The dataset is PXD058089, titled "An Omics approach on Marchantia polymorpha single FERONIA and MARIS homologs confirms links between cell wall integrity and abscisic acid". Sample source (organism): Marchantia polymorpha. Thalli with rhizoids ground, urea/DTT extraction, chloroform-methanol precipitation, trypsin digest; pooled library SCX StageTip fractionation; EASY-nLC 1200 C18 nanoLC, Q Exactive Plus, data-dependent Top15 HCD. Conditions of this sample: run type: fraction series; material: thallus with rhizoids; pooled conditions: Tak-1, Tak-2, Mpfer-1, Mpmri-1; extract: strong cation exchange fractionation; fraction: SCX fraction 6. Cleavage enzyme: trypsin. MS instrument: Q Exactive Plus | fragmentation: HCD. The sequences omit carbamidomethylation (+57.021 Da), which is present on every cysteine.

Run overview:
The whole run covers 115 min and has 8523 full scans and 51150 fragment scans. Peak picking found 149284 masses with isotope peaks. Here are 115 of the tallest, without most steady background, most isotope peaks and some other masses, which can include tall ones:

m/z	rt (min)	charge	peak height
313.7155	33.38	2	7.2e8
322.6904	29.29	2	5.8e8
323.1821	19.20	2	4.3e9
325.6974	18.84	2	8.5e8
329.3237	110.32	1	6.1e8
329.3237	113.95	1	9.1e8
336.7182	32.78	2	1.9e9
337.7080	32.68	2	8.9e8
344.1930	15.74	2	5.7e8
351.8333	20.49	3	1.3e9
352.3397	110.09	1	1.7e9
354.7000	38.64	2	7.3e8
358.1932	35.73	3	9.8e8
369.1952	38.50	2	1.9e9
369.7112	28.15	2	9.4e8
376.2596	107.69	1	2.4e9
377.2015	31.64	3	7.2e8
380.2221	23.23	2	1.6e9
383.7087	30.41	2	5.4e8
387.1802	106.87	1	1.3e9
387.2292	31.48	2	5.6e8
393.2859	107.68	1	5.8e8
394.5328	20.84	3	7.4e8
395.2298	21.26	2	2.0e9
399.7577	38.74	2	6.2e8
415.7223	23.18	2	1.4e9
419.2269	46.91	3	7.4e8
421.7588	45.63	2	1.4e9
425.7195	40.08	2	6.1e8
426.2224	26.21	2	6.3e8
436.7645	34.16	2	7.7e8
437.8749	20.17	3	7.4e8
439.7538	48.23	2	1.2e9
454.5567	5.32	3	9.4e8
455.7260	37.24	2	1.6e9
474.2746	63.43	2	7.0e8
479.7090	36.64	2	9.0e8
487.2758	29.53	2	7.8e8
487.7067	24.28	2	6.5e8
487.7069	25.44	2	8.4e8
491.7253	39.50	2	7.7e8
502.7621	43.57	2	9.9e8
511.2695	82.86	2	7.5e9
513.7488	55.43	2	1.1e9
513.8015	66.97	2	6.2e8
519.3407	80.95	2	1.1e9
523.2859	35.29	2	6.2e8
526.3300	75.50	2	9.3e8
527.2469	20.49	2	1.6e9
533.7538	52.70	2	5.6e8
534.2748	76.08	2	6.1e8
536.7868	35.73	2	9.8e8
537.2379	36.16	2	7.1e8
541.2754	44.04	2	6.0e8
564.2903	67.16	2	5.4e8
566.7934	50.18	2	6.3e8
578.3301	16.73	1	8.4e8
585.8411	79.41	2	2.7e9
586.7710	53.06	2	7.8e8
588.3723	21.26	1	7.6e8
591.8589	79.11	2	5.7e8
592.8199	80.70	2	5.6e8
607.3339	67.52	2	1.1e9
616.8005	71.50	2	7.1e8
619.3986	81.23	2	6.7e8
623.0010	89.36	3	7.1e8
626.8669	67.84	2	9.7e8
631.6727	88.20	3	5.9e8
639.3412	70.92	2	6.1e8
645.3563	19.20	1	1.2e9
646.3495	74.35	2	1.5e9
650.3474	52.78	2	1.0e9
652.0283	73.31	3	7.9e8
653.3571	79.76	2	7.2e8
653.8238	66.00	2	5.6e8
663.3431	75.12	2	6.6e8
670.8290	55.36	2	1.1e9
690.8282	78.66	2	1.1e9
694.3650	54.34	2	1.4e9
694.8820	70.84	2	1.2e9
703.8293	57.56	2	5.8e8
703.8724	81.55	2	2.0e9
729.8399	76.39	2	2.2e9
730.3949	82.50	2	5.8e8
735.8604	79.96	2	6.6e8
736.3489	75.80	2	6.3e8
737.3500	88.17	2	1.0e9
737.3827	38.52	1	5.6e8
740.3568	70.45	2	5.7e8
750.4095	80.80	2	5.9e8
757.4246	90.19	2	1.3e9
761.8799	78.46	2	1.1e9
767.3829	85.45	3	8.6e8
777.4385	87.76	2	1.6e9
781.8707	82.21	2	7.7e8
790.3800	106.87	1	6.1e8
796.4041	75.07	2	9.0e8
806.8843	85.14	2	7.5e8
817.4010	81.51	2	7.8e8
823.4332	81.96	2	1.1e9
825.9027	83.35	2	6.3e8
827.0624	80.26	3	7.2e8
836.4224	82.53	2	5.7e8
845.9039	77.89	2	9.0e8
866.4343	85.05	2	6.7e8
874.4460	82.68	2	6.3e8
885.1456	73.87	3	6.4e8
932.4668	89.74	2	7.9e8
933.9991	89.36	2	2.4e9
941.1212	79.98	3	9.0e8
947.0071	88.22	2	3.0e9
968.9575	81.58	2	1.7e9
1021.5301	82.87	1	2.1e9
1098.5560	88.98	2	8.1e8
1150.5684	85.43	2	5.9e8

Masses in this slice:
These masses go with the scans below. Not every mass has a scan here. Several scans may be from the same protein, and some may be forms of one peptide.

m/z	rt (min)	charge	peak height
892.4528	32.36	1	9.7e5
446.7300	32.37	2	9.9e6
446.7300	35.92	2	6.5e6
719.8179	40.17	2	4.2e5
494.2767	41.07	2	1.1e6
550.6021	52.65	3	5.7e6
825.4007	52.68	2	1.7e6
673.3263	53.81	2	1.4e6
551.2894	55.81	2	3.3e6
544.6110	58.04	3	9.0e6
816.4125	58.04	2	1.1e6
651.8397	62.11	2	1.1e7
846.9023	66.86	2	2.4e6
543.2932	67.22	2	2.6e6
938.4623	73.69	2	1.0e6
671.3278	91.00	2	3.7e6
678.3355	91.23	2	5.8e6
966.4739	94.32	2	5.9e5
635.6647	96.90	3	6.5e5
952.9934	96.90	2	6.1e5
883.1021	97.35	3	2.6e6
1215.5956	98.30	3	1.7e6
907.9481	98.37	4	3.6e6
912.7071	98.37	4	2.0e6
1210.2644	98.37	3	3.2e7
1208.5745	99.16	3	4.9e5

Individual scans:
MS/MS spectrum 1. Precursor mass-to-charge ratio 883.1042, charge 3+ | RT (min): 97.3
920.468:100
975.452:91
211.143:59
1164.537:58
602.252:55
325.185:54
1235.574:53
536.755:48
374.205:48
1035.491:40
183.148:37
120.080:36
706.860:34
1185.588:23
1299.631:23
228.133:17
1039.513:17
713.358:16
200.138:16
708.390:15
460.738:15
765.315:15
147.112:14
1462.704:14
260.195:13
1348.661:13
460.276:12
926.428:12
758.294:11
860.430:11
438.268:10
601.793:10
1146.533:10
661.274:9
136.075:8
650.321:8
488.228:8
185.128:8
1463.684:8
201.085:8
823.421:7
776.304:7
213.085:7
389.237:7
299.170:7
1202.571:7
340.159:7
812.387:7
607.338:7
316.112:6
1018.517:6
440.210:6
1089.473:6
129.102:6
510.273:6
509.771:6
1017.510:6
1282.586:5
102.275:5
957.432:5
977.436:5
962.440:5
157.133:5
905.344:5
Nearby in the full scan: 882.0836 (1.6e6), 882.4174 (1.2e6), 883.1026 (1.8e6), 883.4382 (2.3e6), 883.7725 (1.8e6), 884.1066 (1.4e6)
Assigned peaks: 120.08 Imm-F | 129.10 y1-H2O | 136.08 Imm-Y | 147.11 y1 | 157.13 LA-CO internal | 183.15 a2 | 185.13 LA internal | 200.14 LN-CO internal | 201.09 AE internal | 211.14 b2 | 213.09 DP internal | 228.13 LN internal | 260.20 y2 | 299.17 NLA internal | 316.11 AED internal | 325.19 PLN internal | 340.16 PGGQ internal | 374.21 b3 | 389.24 y3 | 438.27 PLNL internal | 440.21 DPLN internal | 460.28 y4 | 460.74 y8++ | 510.27 b5-H2O | 602.25 PGGQFD internal | 607.34 y5 | 708.39 y6 | 713.36 b7 | 823.42 y7 | 860.43 b8 | 920.47 y8 | 975.45 b9 | 1035.49 y9 | 1146.53 y10-H2O | 1164.54 y10 | 1185.59 b11 | 1235.57 y11 | 1299.63 b12 | 1348.66 y12 | 1462.70 y13
Sequence: PIYPGGQFDPLNLAEDPDTFAELK
Match confidence: firm

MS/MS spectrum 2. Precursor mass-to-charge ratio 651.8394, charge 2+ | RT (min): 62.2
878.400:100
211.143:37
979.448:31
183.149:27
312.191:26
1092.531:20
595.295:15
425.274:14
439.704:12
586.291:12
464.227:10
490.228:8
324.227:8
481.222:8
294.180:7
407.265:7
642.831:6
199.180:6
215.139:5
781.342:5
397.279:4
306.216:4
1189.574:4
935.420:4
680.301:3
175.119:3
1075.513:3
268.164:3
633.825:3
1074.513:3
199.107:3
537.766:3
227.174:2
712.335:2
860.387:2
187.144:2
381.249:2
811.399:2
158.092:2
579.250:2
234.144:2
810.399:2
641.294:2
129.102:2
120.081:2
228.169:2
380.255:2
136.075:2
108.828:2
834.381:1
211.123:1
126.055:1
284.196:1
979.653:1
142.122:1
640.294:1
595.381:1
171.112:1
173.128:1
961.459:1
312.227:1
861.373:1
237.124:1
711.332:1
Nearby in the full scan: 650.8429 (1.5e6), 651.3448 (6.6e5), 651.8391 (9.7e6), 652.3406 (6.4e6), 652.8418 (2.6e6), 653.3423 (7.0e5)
Assigned peaks: 158.09 y1-NH3 | 171.11 TP-CO internal | 175.12 y1 | 183.15 a2 | 187.14 LT-CO internal | 199.11 TP internal | 211.14 b2 | 215.14 LT internal | 294.18 PLT-H2O internal | 306.22 b3-H2O | 312.19 PLT internal | 324.23 b3 | 397.28 a4 | 407.27 b4-H2O | 425.27 b4 | 439.70 y8++ | 464.23 y4 | 481.22 y9-H2O++ | 490.23 y9++ | 537.77 y10-H2O++ | 579.25 y5 | 586.29 y11-H2O++ | 595.30 y11++ | 642.83 parent-H2O++ | 680.30 y6 | 781.34 y7 | 860.39 y8-H2O | 861.37 y8-NH3 | 878.40 y8 | 979.45 y9 | 1074.51 y10-H2O | 1075.51 y10-NH3 | 1092.53 y10 | 1189.57 y11
Sequence: LPLTPTTDMASR
Match confidence: firm

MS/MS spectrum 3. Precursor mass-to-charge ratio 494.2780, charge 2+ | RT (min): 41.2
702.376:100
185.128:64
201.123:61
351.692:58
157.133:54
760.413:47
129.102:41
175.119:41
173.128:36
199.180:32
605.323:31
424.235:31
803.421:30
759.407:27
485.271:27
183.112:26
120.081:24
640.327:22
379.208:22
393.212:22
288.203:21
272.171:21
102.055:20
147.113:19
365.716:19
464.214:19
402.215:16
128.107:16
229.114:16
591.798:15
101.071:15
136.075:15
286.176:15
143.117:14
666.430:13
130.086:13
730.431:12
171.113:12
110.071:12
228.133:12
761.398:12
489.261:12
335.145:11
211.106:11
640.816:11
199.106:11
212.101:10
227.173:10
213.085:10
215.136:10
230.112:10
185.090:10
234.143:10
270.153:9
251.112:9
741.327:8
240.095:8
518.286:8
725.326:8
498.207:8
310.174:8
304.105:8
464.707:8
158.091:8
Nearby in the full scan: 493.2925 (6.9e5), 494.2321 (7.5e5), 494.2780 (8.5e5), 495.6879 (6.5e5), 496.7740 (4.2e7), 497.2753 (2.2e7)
Assigned peaks: 102.06 Imm-E | 157.13 a2 | 158.09 y1-NH3 | 175.12 y1 | 185.13 b2 | 286.18 b3 | 288.20 y2 | 351.69 y6++ | 393.21 y7-H2O++ | 402.22 y7++ | 485.27 parent-H2O++ | 605.32 y5 | 702.38 y6 | 803.42 y7
Sequence: ALTPSTEIR
Match confidence: firm

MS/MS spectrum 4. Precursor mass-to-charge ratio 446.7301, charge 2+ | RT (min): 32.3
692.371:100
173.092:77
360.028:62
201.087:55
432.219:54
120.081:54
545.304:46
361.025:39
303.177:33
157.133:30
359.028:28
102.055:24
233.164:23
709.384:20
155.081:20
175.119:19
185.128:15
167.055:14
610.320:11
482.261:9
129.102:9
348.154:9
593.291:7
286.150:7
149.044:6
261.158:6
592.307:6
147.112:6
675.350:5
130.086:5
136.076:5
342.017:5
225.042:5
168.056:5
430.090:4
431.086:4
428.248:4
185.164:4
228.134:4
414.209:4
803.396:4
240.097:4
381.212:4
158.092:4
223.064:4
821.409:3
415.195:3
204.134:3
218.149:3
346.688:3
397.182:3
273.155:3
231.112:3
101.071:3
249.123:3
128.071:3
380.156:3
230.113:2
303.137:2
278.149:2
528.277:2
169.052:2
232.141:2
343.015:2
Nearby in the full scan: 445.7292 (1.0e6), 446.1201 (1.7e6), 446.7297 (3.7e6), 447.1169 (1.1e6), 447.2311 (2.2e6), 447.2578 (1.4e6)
Assigned peaks: 101.07 Imm-Q | 102.06 Imm-E | 120.08 Imm-F | 158.09 y1-NH3 | 173.09 a2 | 175.12 y1 | 201.09 b2 | 233.16 FI-CO internal | 261.16 FI internal | 273.16 y4++ | 286.15 y2-NH3 | 303.18 y2 | 346.69 y5++ | 348.15 b3 | 414.21 y3-H2O | 415.20 y3-NH3 | 432.22 y3 | 528.28 y4-NH3 | 545.30 y4 | 675.35 y5-NH3 | 692.37 y5 | 803.40 y6-H2O | 821.41 y6
Sequence: AEFIEQR
Match confidence: firm
Likely interfering peptide: ALVQTYAK/2 at m/z 447.26, with 147.11 y1 | 185.13 b2 | 218.15 y2 | 381.21 y3 | 482.26 y4 | 610.32 y5 | 709.38 y6

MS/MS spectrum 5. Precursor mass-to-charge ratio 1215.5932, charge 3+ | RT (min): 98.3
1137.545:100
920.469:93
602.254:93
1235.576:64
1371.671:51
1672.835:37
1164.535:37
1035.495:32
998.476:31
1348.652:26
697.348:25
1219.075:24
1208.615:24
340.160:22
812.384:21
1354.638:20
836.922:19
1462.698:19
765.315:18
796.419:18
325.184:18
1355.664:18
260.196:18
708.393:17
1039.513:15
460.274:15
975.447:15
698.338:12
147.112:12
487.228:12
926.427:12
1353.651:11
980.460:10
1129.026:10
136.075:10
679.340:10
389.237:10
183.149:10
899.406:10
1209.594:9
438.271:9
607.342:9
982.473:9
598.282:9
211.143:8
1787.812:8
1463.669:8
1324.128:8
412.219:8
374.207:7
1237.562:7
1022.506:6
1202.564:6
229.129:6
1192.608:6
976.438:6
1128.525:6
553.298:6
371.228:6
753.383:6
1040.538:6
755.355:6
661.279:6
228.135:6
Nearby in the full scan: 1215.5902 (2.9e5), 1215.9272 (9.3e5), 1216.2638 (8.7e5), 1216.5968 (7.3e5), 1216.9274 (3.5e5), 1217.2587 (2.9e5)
Compared with scan 1, the neutral mass is about 997.47 Da heavier. Shared peaks include scan 1's y5, y6, y8, y9, y10, y11, y12 and y13. Shifted by that mass: scan 1's b2 to 1208.62 (b13 here), b3 to 1371.67 (b14 here).
Assigned peaks: 136.08 Imm-Y | 147.11 y1 | 183.15 PL-CO internal | 211.14 PL internal | 228.14 LN internal | 260.20 y2 | 325.18 PLN internal | 340.16 PGGQ internal | 371.23 y3-H2O | 374.21 PIY internal | 389.24 y3 | 438.27 PLNL internal | 460.27 y4 | 487.23 PGGQF internal | 602.25 PGGQFD internal | 607.34 y5 | 661.28 PDTFAE internal | 679.34 b8-H2O | 697.35 b8 | 708.39 y6 | 796.42 b9 | 836.92 y15++ | 920.47 y8 | 980.46 b11-H2O | 998.48 b11 | 1035.50 y9 | 1129.03 y21-NH3++ | 1137.55 y21++ | 1164.54 y10 | 1208.62 b13 | 1209.59 parent-H2O+++ | 1219.08 y22++ | 1235.58 y11 | 1348.65 y12 | 1353.65 b14-H2O | 1371.67 b14 | 1462.70 y13 | 1672.84 y15
Sequence: VSGGPLGEVSDPIYPGGQFDPLNLAEDPDTFAELK
Match confidence: firm

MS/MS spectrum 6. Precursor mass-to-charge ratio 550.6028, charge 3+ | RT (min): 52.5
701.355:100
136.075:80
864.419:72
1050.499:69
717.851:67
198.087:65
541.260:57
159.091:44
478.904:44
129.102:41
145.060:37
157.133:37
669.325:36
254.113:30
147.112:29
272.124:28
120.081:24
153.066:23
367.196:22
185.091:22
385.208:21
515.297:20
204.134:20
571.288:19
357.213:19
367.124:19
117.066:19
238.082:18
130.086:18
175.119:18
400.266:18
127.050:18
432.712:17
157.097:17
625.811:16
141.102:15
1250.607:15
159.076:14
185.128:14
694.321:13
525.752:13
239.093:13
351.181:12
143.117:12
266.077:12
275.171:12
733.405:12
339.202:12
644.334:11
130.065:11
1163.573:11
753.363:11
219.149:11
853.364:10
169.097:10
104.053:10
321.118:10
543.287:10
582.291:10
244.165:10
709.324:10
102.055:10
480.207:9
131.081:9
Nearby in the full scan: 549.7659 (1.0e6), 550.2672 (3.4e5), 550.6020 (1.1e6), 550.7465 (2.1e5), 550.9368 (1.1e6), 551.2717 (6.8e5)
Assigned peaks: 102.06 Imm-E | 117.07 a2 | 127.05 b2-H2O | 129.10 y1-H2O | 130.09 y1-NH3 | 131.08 SA-CO internal | 136.08 Imm-Y | 141.10 AP-CO internal | 145.06 b2 | 147.11 y1 | 157.10 PS-CO internal | 159.08 SA internal | 159.09 Imm-W | 169.10 AP internal | 185.09 PS internal | 198.09 b3-H2O | 244.17 y2 | 254.11 PSS-H2O internal | 272.12 PSS internal | 351.18 y6++ | 385.21 PSSI internal | 400.27 y3 | 432.71 y7++ | 478.90 y12+++ | 515.30 y4 | 525.75 y8++ | 571.29 PSSIW internal | 582.29 y9++ | 625.81 y10++ | 644.33 y5 | 669.33 y11++ | 701.36 y6 | 717.85 y12++ | 753.36 y13++ | 864.42 y7 | 1050.50 y8 | 1163.57 y9 | 1250.61 y10
Sequence: GSAPSSIWYGEDRPK
Match confidence: firm

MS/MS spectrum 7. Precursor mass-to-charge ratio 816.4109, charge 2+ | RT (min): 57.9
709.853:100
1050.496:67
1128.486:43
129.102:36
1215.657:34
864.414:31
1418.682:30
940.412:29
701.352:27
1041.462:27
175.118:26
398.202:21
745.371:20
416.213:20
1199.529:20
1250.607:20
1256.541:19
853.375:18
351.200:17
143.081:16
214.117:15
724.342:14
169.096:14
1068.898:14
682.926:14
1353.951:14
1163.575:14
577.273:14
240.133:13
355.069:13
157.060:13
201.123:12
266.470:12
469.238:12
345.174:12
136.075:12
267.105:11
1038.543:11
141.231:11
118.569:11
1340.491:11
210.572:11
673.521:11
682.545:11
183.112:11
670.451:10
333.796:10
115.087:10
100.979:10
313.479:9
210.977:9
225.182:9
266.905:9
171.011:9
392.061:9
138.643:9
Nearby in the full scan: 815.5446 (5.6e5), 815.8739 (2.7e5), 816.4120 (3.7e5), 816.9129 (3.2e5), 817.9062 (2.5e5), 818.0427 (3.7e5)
Assigned peaks: 115.09 a2 | 129.10 y1-H2O | 136.08 Imm-Y | 143.08 b2 | 214.12 b3 | 240.13 AAP internal | 469.24 b6 | 701.35 y6 | 709.85 y12++ | 745.37 y13++ | 864.41 y7 | 1050.50 y8 | 1163.58 y9 | 1250.61 y10
Sequence: AAAPASIWYGEDRPK
Match confidence: firm

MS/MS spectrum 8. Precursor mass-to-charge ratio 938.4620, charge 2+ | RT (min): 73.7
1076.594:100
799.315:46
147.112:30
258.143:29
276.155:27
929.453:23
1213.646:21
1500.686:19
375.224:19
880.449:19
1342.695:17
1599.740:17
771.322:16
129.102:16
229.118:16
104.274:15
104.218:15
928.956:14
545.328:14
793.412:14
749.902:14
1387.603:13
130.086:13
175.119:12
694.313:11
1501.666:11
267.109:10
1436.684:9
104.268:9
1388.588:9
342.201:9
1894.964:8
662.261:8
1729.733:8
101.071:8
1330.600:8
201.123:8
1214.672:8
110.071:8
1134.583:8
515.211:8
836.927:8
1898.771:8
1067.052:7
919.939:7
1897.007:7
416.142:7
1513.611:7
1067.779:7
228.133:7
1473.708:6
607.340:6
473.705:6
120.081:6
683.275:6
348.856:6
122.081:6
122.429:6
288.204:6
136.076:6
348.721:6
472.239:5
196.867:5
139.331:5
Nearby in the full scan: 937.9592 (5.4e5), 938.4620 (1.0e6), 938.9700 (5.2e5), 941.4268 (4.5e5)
Assigned peaks: 110.07 Imm-H | 129.10 y1-H2O | 130.09 y1-NH3 | 136.08 Imm-Y | 147.11 y1 | 201.12 VE-CO internal | 229.12 VE internal | 258.14 y2-H2O | 267.11 EH internal | 276.16 y2 | 342.20 LVE internal | 375.22 y3 | 416.14 b5-H2O | 515.21 b6-H2O | 545.33 y5 | 607.34 y11++ | 662.26 b7 | 694.31 b14++ | 749.90 y14++ | 771.32 a8 | 793.41 y15++ | 799.32 b8 | 836.93 y16++ | 880.45 y17++ | 928.96 parent-H2O++ | 929.45 parent-NH3++ | 1076.59 y10 | 1213.65 y11 | 1330.60 b13 | 1342.70 y12 | 1387.60 b14 | 1500.69 b15 | 1599.74 b16
Sequence: DSSSGVEHPGTYLGLVEK at M+1
Match confidence: firm

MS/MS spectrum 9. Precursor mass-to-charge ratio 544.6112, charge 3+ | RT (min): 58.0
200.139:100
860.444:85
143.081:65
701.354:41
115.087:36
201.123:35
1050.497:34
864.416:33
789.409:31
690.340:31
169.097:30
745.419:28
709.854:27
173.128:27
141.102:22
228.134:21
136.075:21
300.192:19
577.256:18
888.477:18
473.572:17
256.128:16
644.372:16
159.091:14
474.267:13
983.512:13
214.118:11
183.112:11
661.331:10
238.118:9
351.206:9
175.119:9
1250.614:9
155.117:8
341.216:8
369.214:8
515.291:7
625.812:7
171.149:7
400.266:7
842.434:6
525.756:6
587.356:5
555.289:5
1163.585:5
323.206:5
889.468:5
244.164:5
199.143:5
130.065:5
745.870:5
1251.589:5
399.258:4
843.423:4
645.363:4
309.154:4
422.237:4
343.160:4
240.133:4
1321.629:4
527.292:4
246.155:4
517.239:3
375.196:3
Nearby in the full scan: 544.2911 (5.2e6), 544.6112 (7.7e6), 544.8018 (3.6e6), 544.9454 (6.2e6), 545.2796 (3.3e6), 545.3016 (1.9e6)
The same neutral mass as scan 7, at another charge and at about the same time. The peaks in common include scan 7's b2, b3, y6, y7, y8, y9, y10 and y12++.
Assigned peaks: 115.09 a2 | 136.08 Imm-Y | 143.08 b2 | 159.09 Imm-W | 214.12 b3 | 238.12 PAS-H2O internal | 240.13 AAP internal | 244.16 y2 | 256.13 PAS internal | 369.21 PASI internal | 400.27 y3 | 473.57 y12+++ | 515.29 y4 | 517.24 y8-NH3++ | 525.76 y8++ | 555.29 PASIW internal | 625.81 y10++ | 661.33 y11++ | 701.35 y6 | 709.85 y12++ | 864.42 y7 | 1050.50 y8 | 1163.59 y9 | 1250.61 y10 | 1321.63 y11
Sequence: AAAPASIWYGEDRPK
Match confidence: firm

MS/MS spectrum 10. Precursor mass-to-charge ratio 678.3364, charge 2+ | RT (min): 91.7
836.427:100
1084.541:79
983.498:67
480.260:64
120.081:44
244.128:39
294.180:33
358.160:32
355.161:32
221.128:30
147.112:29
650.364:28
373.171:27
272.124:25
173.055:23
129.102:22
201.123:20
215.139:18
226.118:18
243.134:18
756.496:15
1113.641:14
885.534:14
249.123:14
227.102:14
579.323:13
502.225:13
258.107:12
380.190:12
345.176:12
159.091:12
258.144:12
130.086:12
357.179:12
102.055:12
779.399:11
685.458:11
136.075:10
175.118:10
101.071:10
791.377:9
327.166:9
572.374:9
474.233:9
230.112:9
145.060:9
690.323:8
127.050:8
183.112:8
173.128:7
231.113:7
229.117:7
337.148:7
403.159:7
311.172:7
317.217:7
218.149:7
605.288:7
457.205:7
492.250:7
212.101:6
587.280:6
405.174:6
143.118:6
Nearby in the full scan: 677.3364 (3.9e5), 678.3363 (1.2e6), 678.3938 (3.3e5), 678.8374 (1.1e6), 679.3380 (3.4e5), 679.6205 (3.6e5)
Assigned peaks: 102.06 Imm-E | 120.08 Imm-F | 129.10 y1-H2O | 130.09 y1-NH3 | 145.06 a2 | 147.11 y1 | 159.09 Imm-W | 173.06 b2 | 173.13 VT-CO internal | 183.11 VT-H2O internal | 201.12 VT internal | 221.13 TF-CO internal | 231.11 TF-H2O internal | 244.13 a3 | 249.12 TF internal | 258.11 GEA internal | 258.14 GVT internal | 272.12 b3 | 294.18 y2 | 345.18 a4 | 355.16 b4-H2O | 357.18 GEAV internal | 373.17 b4 | 405.17 FGEA internal | 480.26 y3 | 492.25 y8++ | 502.23 b5-H2O | 579.32 y4 | 650.36 y5 | 779.40 y6 | 836.43 y7 | 983.50 y8 | 1084.54 y9
Sequence: N(+0.98)GVTFGEAVWFK
Match confidence: firm

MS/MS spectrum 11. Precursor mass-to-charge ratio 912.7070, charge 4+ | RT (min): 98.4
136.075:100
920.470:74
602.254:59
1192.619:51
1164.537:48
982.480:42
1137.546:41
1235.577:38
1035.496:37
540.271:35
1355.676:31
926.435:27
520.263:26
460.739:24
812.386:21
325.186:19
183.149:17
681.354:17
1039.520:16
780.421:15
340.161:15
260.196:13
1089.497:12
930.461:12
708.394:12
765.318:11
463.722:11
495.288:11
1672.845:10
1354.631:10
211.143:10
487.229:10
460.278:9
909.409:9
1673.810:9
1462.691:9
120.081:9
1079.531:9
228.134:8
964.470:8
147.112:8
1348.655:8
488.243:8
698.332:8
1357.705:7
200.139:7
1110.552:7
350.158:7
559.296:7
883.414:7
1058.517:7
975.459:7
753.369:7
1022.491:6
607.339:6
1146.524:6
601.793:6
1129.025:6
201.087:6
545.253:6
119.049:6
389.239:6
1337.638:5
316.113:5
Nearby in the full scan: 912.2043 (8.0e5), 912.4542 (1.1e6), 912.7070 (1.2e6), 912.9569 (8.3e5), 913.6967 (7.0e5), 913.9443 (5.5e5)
Assigned peaks: 120.08 Imm-F | 136.08 Imm-Y | 147.11 y1 | 183.15 PL-CO internal | 200.14 LN-CO internal | 201.09 AE internal | 211.14 PL internal | 228.13 LN internal | 260.20 y2 | 316.11 AED internal | 325.19 PLN internal | 340.16 PGGQ internal | 389.24 y3 | 460.28 y4 | 460.74 y8++ | 487.23 PGGQF internal | 602.25 PGGQFD internal | 607.34 y5 | 708.39 y6 | 920.47 y8 | 1035.50 y9 | 1129.03 y21-NH3++ | 1137.55 y21++ | 1146.52 y10-H2O | 1164.54 y10 | 1235.58 y11 | 1348.66 y12 | 1462.69 y13 | 1672.85 y15
Sequence: VSGGPLGEVSDPIYPGGQFDPLNLAEDPDTFAELK at M+3
Match confidence: good

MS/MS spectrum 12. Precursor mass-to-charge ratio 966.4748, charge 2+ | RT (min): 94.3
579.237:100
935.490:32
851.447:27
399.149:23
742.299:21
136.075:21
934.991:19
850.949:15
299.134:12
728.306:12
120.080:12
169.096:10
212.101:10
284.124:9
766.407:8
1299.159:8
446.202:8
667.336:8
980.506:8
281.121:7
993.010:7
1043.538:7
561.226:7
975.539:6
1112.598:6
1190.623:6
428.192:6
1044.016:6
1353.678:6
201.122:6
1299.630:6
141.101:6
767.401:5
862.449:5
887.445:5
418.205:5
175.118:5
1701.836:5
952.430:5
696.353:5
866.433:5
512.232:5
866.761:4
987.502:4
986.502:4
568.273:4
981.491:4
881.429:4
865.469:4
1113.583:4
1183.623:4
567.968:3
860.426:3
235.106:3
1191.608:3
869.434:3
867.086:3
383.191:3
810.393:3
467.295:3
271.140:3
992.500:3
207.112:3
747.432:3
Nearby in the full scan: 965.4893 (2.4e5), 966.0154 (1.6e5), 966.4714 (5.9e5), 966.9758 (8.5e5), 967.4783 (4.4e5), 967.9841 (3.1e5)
Assigned peaks: 120.08 Imm-F | 136.08 Imm-Y | 212.10 GGP internal | 299.13 PGGS internal | 383.19 PLGD internal | 446.20 PGGSF internal | 561.23 y6-H2O | 579.24 y6 | 667.34 b8 | 742.30 y7 | 766.41 b9 | 865.47 b10 | 952.43 y9 | 980.51 b11 | 1190.62 b13 | 1353.68 b14
Sequence: VAGGPLGDVVDPIYPGGSFD
Match confidence: good

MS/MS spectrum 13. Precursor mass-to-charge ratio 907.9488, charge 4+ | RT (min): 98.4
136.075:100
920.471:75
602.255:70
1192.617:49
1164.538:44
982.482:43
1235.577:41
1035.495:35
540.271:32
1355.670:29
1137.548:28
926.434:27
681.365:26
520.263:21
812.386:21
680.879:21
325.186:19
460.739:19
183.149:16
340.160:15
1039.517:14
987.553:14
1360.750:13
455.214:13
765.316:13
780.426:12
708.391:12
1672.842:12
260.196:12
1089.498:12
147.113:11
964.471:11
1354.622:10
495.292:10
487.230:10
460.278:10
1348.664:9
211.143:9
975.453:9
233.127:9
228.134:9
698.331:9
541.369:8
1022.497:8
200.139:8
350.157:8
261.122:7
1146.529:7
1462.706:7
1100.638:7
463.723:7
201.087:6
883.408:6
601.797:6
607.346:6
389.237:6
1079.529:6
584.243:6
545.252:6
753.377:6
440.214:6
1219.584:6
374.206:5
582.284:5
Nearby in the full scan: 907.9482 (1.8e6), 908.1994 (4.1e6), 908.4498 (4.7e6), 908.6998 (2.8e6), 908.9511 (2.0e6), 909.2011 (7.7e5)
Relative to scan 1, this peptide measures about 981.48 Da heavier. Recurring here: that scan's y6, y8, y8++, y9, y10, y11, y12 and y13. Moved by the same mass: scan 1's b2 to 1192.62 (b13 here), b3 to 1355.67 (b14 here).
Assigned peaks: 136.08 Imm-Y | 147.11 y1 | 183.15 PL-CO internal | 200.14 a3 | 201.09 AE internal | 211.14 PL internal | 228.13 b3 | 233.13 YP-CO internal | 260.20 y2 | 261.12 YP internal | 325.19 PLN internal | 340.16 PGGQ internal | 374.21 PIY internal | 389.24 y3 | 440.21 DPLN internal | 460.28 y4 | 460.74 y8++ | 487.23 PGGQF internal | 495.29 b6 | 602.26 PGGQFD internal | 607.35 y5 | 708.39 y6 | 780.43 b9 | 920.47 y8 | 964.47 b11-H2O | 982.48 b11 | 1035.50 y9 | 1079.53 b12 | 1137.55 y21++ | 1146.53 y10-H2O | 1164.54 y10 | 1192.62 b13 | 1235.58 y11 | 1348.66 y12 | 1355.67 b14 | 1462.71 y13 | 1672.84 y15
Sequence: VAGGPLGEVSDPIYPGGQFDPLNLAEDPDTFAELK
Match confidence: firm

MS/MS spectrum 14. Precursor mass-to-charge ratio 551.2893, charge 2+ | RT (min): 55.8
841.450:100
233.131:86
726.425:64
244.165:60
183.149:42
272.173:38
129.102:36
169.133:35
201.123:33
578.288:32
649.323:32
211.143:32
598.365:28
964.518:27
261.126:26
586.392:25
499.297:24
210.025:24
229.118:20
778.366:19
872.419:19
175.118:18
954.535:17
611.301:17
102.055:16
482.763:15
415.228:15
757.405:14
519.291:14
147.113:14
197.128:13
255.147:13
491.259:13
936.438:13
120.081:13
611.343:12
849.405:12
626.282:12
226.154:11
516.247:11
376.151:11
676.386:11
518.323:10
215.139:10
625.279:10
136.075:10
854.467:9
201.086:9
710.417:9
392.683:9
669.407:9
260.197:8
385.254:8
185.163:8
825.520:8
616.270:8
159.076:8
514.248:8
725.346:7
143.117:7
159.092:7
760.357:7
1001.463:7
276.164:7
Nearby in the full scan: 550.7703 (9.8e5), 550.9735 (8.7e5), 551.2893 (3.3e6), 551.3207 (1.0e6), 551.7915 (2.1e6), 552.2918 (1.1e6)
Assigned peaks: 175.12 y1 | 197.13 b2-CH4SO | 233.13 a2 | 255.15 y2-NH3 | 261.13 b2 | 272.17 y2 | 376.15 b3 | 385.25 y3 | 499.30 y4 | 519.29 parent-CH4SO++ | 598.37 y5 | 669.41 y6 | 726.43 y7 | 841.45 y8 | 954.54 y9
Sequence: M(+15.99)LDGAVNLPR
Match confidence: firm
Likely interfering peptide: WISDNVSAEASSQTR/3 at m/z 550.93, with 276.16 y2 | 491.26 y4 | 578.29 y5 | 616.27 b5 | 649.32 y6 | 778.37 y7 | 849.41 y8 | 936.44 y9

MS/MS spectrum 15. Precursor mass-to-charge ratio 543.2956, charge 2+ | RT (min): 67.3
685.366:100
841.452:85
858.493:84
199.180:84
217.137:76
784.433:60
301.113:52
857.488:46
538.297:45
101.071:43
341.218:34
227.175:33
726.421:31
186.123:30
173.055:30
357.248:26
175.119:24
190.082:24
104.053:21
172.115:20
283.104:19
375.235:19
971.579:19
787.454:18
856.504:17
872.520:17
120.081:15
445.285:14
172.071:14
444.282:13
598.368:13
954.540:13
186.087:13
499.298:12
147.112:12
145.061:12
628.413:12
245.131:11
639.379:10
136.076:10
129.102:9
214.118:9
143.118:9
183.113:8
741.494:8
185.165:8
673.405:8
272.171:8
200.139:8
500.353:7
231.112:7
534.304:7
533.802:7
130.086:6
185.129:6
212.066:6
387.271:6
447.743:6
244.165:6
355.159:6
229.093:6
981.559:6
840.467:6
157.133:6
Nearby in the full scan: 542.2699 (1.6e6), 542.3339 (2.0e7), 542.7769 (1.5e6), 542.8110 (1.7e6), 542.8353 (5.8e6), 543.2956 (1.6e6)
Against scan 14, the neutral mass is about 15.99 Da lighter. The peaks in common include scan 14's y1, y2, y4, y5, y7, y8 and y9.
Assigned peaks: 104.05 Imm-M | 175.12 y1 | 217.14 a2 | 245.13 b2 | 272.17 y2 | 499.30 y4 | 598.37 y5 | 726.42 y7 | 841.45 y8 | 954.54 y9
Sequence: MLDGAVNLPR
Match confidence: good

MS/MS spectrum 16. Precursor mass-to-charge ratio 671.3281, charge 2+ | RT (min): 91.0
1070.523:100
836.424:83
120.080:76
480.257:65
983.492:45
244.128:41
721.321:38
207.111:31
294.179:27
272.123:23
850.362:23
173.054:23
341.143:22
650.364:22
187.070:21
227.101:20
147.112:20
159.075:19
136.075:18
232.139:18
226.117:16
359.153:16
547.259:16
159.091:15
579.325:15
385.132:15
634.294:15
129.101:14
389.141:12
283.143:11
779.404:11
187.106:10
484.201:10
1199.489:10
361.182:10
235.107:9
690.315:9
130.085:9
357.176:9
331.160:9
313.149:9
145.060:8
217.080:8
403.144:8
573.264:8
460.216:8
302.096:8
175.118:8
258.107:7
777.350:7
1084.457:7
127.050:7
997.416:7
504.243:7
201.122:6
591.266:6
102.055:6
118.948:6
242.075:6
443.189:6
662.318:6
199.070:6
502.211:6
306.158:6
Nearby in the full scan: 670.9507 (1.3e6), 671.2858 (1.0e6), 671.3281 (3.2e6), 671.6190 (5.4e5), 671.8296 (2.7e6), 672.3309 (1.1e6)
Assigned peaks: 102.06 Imm-E | 120.08 Imm-F | 129.10 y1-H2O | 130.09 y1-NH3 | 145.06 a2 | 147.11 y1 | 159.08 GE-CO internal | 159.09 Imm-W | 173.05 b2 | 187.07 GE internal | 187.11 VS internal | 207.11 SF-CO internal | 235.11 SF internal | 244.13 a3 | 258.11 GEA internal | 272.12 b3 | 294.18 y2 | 331.16 a4 | 341.14 b4-H2O | 357.18 GEAV internal | 359.15 b4 | 480.26 y3 | 579.33 y4 | 650.36 y5 | 662.32 parent-H2O++ | 779.40 y6 | 836.42 y7 | 983.49 y8 | 1070.52 y9
Sequence: N(+0.98)GVSFGEAVWFK
Match confidence: firm

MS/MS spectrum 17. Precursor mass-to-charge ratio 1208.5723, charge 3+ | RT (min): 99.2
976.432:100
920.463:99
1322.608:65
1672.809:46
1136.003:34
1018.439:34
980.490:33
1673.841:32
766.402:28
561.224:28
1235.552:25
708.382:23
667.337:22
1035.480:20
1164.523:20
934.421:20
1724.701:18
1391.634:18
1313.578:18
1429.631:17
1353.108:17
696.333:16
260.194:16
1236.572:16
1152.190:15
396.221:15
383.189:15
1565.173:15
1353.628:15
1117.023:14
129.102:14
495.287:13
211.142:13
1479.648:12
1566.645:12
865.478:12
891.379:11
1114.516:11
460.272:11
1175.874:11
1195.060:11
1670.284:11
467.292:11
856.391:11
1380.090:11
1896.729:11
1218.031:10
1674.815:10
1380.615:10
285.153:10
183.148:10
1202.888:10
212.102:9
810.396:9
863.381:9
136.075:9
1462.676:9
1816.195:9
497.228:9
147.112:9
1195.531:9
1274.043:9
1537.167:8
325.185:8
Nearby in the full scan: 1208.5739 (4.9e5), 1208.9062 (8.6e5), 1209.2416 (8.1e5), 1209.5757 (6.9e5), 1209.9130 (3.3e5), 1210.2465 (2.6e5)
Assigned peaks: 129.10 y1-H2O | 136.08 Imm-Y | 147.11 y1 | 212.10 GGP internal | 260.19 y2 | 285.15 b4 | 325.19 PLN internal | 383.19 PLGD internal | 460.27 y4 | 467.29 a6 | 495.29 b6 | 561.22 PGGSFD internal | 667.34 b8 | 708.38 y6 | 766.40 b9 | 865.48 b10 | 920.46 y8 | 1018.44 b11 | 1035.48 y9 | 1117.02 y21++ | 1164.52 y10 | 1202.89 parent-NH3+++ | 1235.55 y11 | 1380.09 y25++ | 1391.63 b14 | 1429.63 y26++ | 1462.68 y13 | 1565.17 y29++ | 1670.28 y31++ | 1672.81 y15
Sequence: VAGGPLGDVVDPIYPGGSFDPLNLAEDPDTFAELK + a calcium ion in place of two protons (+37.947 Da) (site open)
Match confidence: tentative

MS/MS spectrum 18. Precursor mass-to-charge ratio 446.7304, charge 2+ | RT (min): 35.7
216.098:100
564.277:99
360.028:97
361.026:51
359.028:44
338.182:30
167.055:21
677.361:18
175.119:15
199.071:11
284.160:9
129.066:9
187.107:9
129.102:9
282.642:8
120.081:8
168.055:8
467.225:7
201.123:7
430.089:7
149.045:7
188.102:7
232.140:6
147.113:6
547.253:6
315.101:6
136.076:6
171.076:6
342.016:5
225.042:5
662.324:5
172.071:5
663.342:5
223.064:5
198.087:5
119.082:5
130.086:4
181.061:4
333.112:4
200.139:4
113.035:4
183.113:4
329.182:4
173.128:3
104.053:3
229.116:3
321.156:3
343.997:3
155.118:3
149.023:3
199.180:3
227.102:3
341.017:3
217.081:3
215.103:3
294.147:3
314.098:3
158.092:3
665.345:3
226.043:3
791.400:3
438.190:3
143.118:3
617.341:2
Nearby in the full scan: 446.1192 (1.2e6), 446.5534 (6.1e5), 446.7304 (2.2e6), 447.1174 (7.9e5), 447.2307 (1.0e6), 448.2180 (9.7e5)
Assigned peaks: 136.08 Imm-Y | 158.09 y1-NH3 | 175.12 y1 | 188.10 a2 | 198.09 b2-H2O | 199.07 b2-NH3 | 216.10 b2 | 227.10 PE internal | 282.64 y4++ | 321.16 y2-NH3 | 329.18 b3 | 338.18 y2 | 467.23 y3 | 547.25 y4-NH3 | 564.28 y4 | 677.36 y5 | 791.40 y6
Sequence: TNIPEYR
Match confidence: firm

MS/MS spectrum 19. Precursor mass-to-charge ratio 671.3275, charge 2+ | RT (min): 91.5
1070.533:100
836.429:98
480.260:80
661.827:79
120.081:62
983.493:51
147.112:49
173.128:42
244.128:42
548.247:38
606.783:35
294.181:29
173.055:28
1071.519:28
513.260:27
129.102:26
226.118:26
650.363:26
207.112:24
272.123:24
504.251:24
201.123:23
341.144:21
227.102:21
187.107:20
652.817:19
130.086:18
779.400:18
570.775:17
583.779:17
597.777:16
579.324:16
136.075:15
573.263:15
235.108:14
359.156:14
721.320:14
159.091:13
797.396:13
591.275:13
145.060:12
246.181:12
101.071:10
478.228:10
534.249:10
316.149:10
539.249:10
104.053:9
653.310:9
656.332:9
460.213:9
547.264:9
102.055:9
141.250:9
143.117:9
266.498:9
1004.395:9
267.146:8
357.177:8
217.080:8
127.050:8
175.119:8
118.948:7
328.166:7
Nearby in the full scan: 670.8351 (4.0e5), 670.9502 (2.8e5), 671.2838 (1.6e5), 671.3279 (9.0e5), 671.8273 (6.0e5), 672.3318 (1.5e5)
Same precursor as scan 16. Recurring here: that scan's y2, y3, y4, y5, y6, y7, y8 and y9.
Assigned peaks: 102.06 Imm-E | 120.08 Imm-F | 129.10 y1-H2O | 130.09 y1-NH3 | 145.06 a2 | 147.11 y1 | 159.09 Imm-W | 173.06 b2 | 187.11 VS internal | 207.11 SF-CO internal | 235.11 SF internal | 244.13 a3 | 272.12 b3 | 294.18 y2 | 341.14 b4-H2O | 357.18 GEAV internal | 359.16 b4 | 480.26 y3 | 579.32 y4 | 650.36 y5 | 779.40 y6 | 836.43 y7 | 983.49 y8 | 1070.53 y9
Sequence: N(+0.98)GVSFGEAVWFK
Match confidence: firm

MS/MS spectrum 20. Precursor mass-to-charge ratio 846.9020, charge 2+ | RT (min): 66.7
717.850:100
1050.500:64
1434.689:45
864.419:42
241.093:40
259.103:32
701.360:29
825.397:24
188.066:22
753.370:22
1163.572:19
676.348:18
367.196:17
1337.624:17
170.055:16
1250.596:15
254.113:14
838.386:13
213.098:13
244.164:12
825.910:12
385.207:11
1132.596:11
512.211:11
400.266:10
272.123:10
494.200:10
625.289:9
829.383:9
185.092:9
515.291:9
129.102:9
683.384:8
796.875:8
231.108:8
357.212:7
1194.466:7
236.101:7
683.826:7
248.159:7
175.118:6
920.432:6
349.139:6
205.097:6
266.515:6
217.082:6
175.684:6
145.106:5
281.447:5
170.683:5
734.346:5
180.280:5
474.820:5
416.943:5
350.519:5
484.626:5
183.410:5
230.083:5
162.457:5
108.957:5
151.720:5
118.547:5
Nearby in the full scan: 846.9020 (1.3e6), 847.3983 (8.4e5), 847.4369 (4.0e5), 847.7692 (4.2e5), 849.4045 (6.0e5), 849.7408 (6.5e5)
Compared with scan 6, this peptide measures about 43.00 Da heavier. Shared peaks include scan 6's y4, y6, y7, y8, y9, y10, y12++ and y13++. Moved by the same mass: that scan's b2 to 188.07.
Assigned peaks: 129.10 y1-H2O | 170.06 b2-H2O | 185.09 PS internal | 188.07 b2 | 231.11 a3 | 241.09 b3-H2O | 244.16 y2 | 254.11 PSS-H2O internal | 259.10 b3 | 272.12 PSS internal | 385.21 PSSI internal | 400.27 y3 | 512.21 b6-H2O | 515.29 y4 | 625.29 b7-H2O | 701.36 y6 | 717.85 y12++ | 734.35 PSSIWY internal | 753.37 y13++ | 796.88 y14++ | 829.38 b8 | 838.39 parent-NH3++ | 864.42 y7 | 1050.50 y8 | 1163.57 y9 | 1250.60 y10 | 1337.62 y11 | 1434.69 y12
Sequence: (+43.01)-GSAPSSIWYGEDRPK
Match confidence: fair

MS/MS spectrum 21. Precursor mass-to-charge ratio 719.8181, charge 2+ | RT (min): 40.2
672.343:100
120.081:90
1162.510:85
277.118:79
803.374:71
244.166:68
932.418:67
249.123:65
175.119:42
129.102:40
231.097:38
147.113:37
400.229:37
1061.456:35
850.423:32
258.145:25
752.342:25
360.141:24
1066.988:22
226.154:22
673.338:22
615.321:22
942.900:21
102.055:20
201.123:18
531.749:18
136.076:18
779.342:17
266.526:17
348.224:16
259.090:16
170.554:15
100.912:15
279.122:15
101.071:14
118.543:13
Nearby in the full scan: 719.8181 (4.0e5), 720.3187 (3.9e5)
Assigned peaks: 101.07 Imm-Q | 102.06 Imm-E | 120.08 Imm-F | 175.12 y1 | 231.10 ET internal | 249.12 a2 | 259.09 EE internal | 277.12 b2 | 360.14 ETE internal | 400.23 y3 | 615.32 y5 | 672.34 y6 | 803.37 y7 | 932.42 y8 | 1061.46 y9 | 1162.51 y10
Sequence: FETEEMGTNPQR
Match confidence: firm

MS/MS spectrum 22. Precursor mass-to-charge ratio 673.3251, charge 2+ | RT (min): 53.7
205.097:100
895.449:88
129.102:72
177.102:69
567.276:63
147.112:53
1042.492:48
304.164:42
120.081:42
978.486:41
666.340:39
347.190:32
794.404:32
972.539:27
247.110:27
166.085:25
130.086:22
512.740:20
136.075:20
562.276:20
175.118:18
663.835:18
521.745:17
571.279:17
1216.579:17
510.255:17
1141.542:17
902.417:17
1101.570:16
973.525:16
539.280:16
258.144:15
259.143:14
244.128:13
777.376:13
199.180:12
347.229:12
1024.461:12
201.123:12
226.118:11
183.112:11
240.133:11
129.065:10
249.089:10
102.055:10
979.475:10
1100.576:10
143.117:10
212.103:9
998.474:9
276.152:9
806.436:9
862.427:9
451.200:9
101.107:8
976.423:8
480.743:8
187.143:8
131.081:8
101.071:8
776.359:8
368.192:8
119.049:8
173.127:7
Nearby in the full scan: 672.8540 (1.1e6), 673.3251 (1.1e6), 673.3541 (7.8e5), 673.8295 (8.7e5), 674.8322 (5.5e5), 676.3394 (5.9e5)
Assigned peaks: 101.07 Imm-Q | 101.11 Imm-K | 102.06 Imm-E | 120.08 Imm-F | 129.10 y1-H2O | 130.09 y1-NH3 | 136.08 Imm-Y | 147.11 y1 | 177.10 a2 | 205.10 b2 | 247.11 VM(+15.99) internal | 249.09 M(+15.99)T internal | 258.14 y2-H2O | 276.15 y2 | 304.16 b3 | 347.19 y3 | 451.20 b4 | 510.26 y4 | 512.74 y9-H2O++ | 521.75 y9++ | 539.28 y10-CH4SO++ | 562.28 y10-H2O++ | 567.28 y5 | 571.28 y10++ | 666.34 y6 | 777.38 y7-NH3 | 794.40 y7 | 895.45 y8 | 978.49 y9-CH4SO | 1042.49 y9 | 1141.54 y10
Sequence: GFVM(+15.99)TQVGYAEK
Match confidence: firm

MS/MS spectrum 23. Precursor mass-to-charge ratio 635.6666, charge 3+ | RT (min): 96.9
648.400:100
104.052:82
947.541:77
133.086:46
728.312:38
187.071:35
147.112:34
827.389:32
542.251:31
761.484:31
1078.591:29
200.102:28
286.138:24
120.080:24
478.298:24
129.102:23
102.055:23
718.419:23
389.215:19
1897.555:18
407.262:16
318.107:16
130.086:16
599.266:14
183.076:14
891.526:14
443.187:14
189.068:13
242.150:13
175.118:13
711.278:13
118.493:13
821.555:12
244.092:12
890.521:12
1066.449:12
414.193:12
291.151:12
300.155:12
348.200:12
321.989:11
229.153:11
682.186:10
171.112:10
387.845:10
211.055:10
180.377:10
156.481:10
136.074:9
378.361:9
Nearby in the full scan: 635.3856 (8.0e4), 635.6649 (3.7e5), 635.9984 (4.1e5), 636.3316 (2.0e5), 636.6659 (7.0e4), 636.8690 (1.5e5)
Assigned peaks: 102.06 Imm-E | 104.05 Imm-M | 120.08 Imm-F | 129.10 y1-H2O | 130.09 y1-NH3 | 147.11 y1 | 171.11 LG internal | 183.08 b2-NH3 | 187.07 GE internal | 189.07 MG internal | 200.10 b2 | 242.15 GLA internal | 244.09 QD internal | 286.14 VGE internal | 300.16 GEL internal | 318.11 MGE internal | 389.22 GLAF internal | 407.26 y3 | 443.19 b4 | 478.30 y4 | 542.25 b5 | 599.27 b6 | 648.40 y6 | 711.28 b7-NH3 | 728.31 b7 | 761.48 y7 | 827.39 b8 | 890.52 y8 | 947.54 y9 | 1078.59 y10
Sequence: AQQDVGEVMGELGLAFIK
Match confidence: firm

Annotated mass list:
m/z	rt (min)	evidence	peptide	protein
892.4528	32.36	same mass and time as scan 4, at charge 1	AEFIEQR	PX domain-containing protein (A0A176W754)
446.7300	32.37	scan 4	AEFIEQR	PX domain-containing protein (A0A176W754)
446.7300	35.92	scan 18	TNIPEYR	PX domain-containing protein (A0A176W754)
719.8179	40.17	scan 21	FETEEMGTNPQR	PX domain-containing protein (A0A176W754)
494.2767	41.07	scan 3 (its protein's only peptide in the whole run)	ALTPSTEIR	Glycoside hydrolase 123 catalytic domain-containing protein (A0A2R6XGQ6) (rests on one peptide)
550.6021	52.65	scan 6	GSAPSSIWYGEDRPK	a variant or close relative of Chlorophyll a-b binding protein, chloroplastic (A0A176WAT8)
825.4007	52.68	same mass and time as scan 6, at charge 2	GSAPSSIWYGEDRPK	a variant or close relative of Chlorophyll a-b binding protein, chloroplastic (A0A176WAT8)
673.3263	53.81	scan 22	GFVM(+15.99)TQVGYAEK	PX domain-containing protein (A0A176W754)
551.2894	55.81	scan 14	M(+15.99)LDGAVNLPR	PX domain-containing protein (A0A176W754)
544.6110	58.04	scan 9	AAAPASIWYGEDRPK	a variant or close relative of Chlorophyll a-b binding protein, chloroplastic (A0A176WAT8)
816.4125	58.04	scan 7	AAAPASIWYGEDRPK	a variant or close relative of Chlorophyll a-b binding protein, chloroplastic (A0A176WAT8)
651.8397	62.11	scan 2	LPLTPTTDMASR	PX domain-containing protein (A0A176W754)
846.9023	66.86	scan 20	(+43.01)-GSAPSSIWYGEDRPK (uncertain)	a variant or close relative of Chlorophyll a-b binding protein, chloroplastic (A0A176WAT8), if the peptide is right
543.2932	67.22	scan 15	MLDGAVNLPR	PX domain-containing protein (A0A176W754)
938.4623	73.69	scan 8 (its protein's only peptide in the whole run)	DSSSGVEHPGTYLGLVEK at M+1	isoamylase (A0A176WRE6) (rests on one peptide)
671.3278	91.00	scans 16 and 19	N(+0.98)GVSFGEAVWFK	a variant or close relative of Chlorophyll a-b binding protein, chloroplastic (A0A176WAT8)
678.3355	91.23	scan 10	N(+0.98)GVTFGEAVWFK	Chlorophyll a-b binding protein, chloroplastic (A0A176WAT8)
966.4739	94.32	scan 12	VAGGPLGDVVDPIYPGGSFD	Chlorophyll a-b binding protein, chloroplastic (A0A176WAT8)
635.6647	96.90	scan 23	AQQDVGEVMGELGLAFIK	PX domain-containing protein (A0A176W754)
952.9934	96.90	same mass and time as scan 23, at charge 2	AQQDVGEVMGELGLAFIK	PX domain-containing protein (A0A176W754)
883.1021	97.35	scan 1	PIYPGGQFDPLNLAEDPDTFAELK	a variant or close relative of Chlorophyll a-b binding protein, chloroplastic (A0A176WAT8)
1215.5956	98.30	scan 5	VSGGPLGEVSDPIYPGGQFDPLNLAEDPDTFAELK	a variant or close relative of Chlorophyll a-b binding protein, chloroplastic (A0A176WAT8)
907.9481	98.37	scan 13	VAGGPLGEVSDPIYPGGQFDPLNLAEDPDTFAELK	a variant or close relative of Chlorophyll a-b binding protein, chloroplastic (A0A176WAT8)
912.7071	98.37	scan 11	VSGGPLGEVSDPIYPGGQFDPLNLAEDPDTFAELK at M+3	a variant or close relative of Chlorophyll a-b binding protein, chloroplastic (A0A176WAT8)
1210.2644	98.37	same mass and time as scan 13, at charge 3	VAGGPLGEVSDPIYPGGQFDPLNLAEDPDTFAELK	a variant or close relative of Chlorophyll a-b binding protein, chloroplastic (A0A176WAT8)
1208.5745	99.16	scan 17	VAGGPLGDVVDPIYPGGSFDPLNLAEDPDTFAELK + a calcium ion in place of two protons (+37.947 Da) (site open) (only a guess)	Chlorophyll a-b binding protein, chloroplastic (A0A176WAT8), if the peptide is right

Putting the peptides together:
- Scans 1, 5, 6, 7, 9, 10, 11, 12, 13, 16 and 19: 8 peptides of Chlorophyll a-b binding protein, chloroplastic (AXG93_1527s1090, A0A176WAT8) or of its close relatives. Scans 17 and 20 may belong here too.
- Scans 2, 4, 14, 15, 18, 21, 22 and 23: 7 peptides of PX domain-containing protein (AXG93_115s1410, A0A176W754). These scans cover residues 173-179, 225-231, 264-285, 366-383, 387-398 and 540-551 of its 583 residues.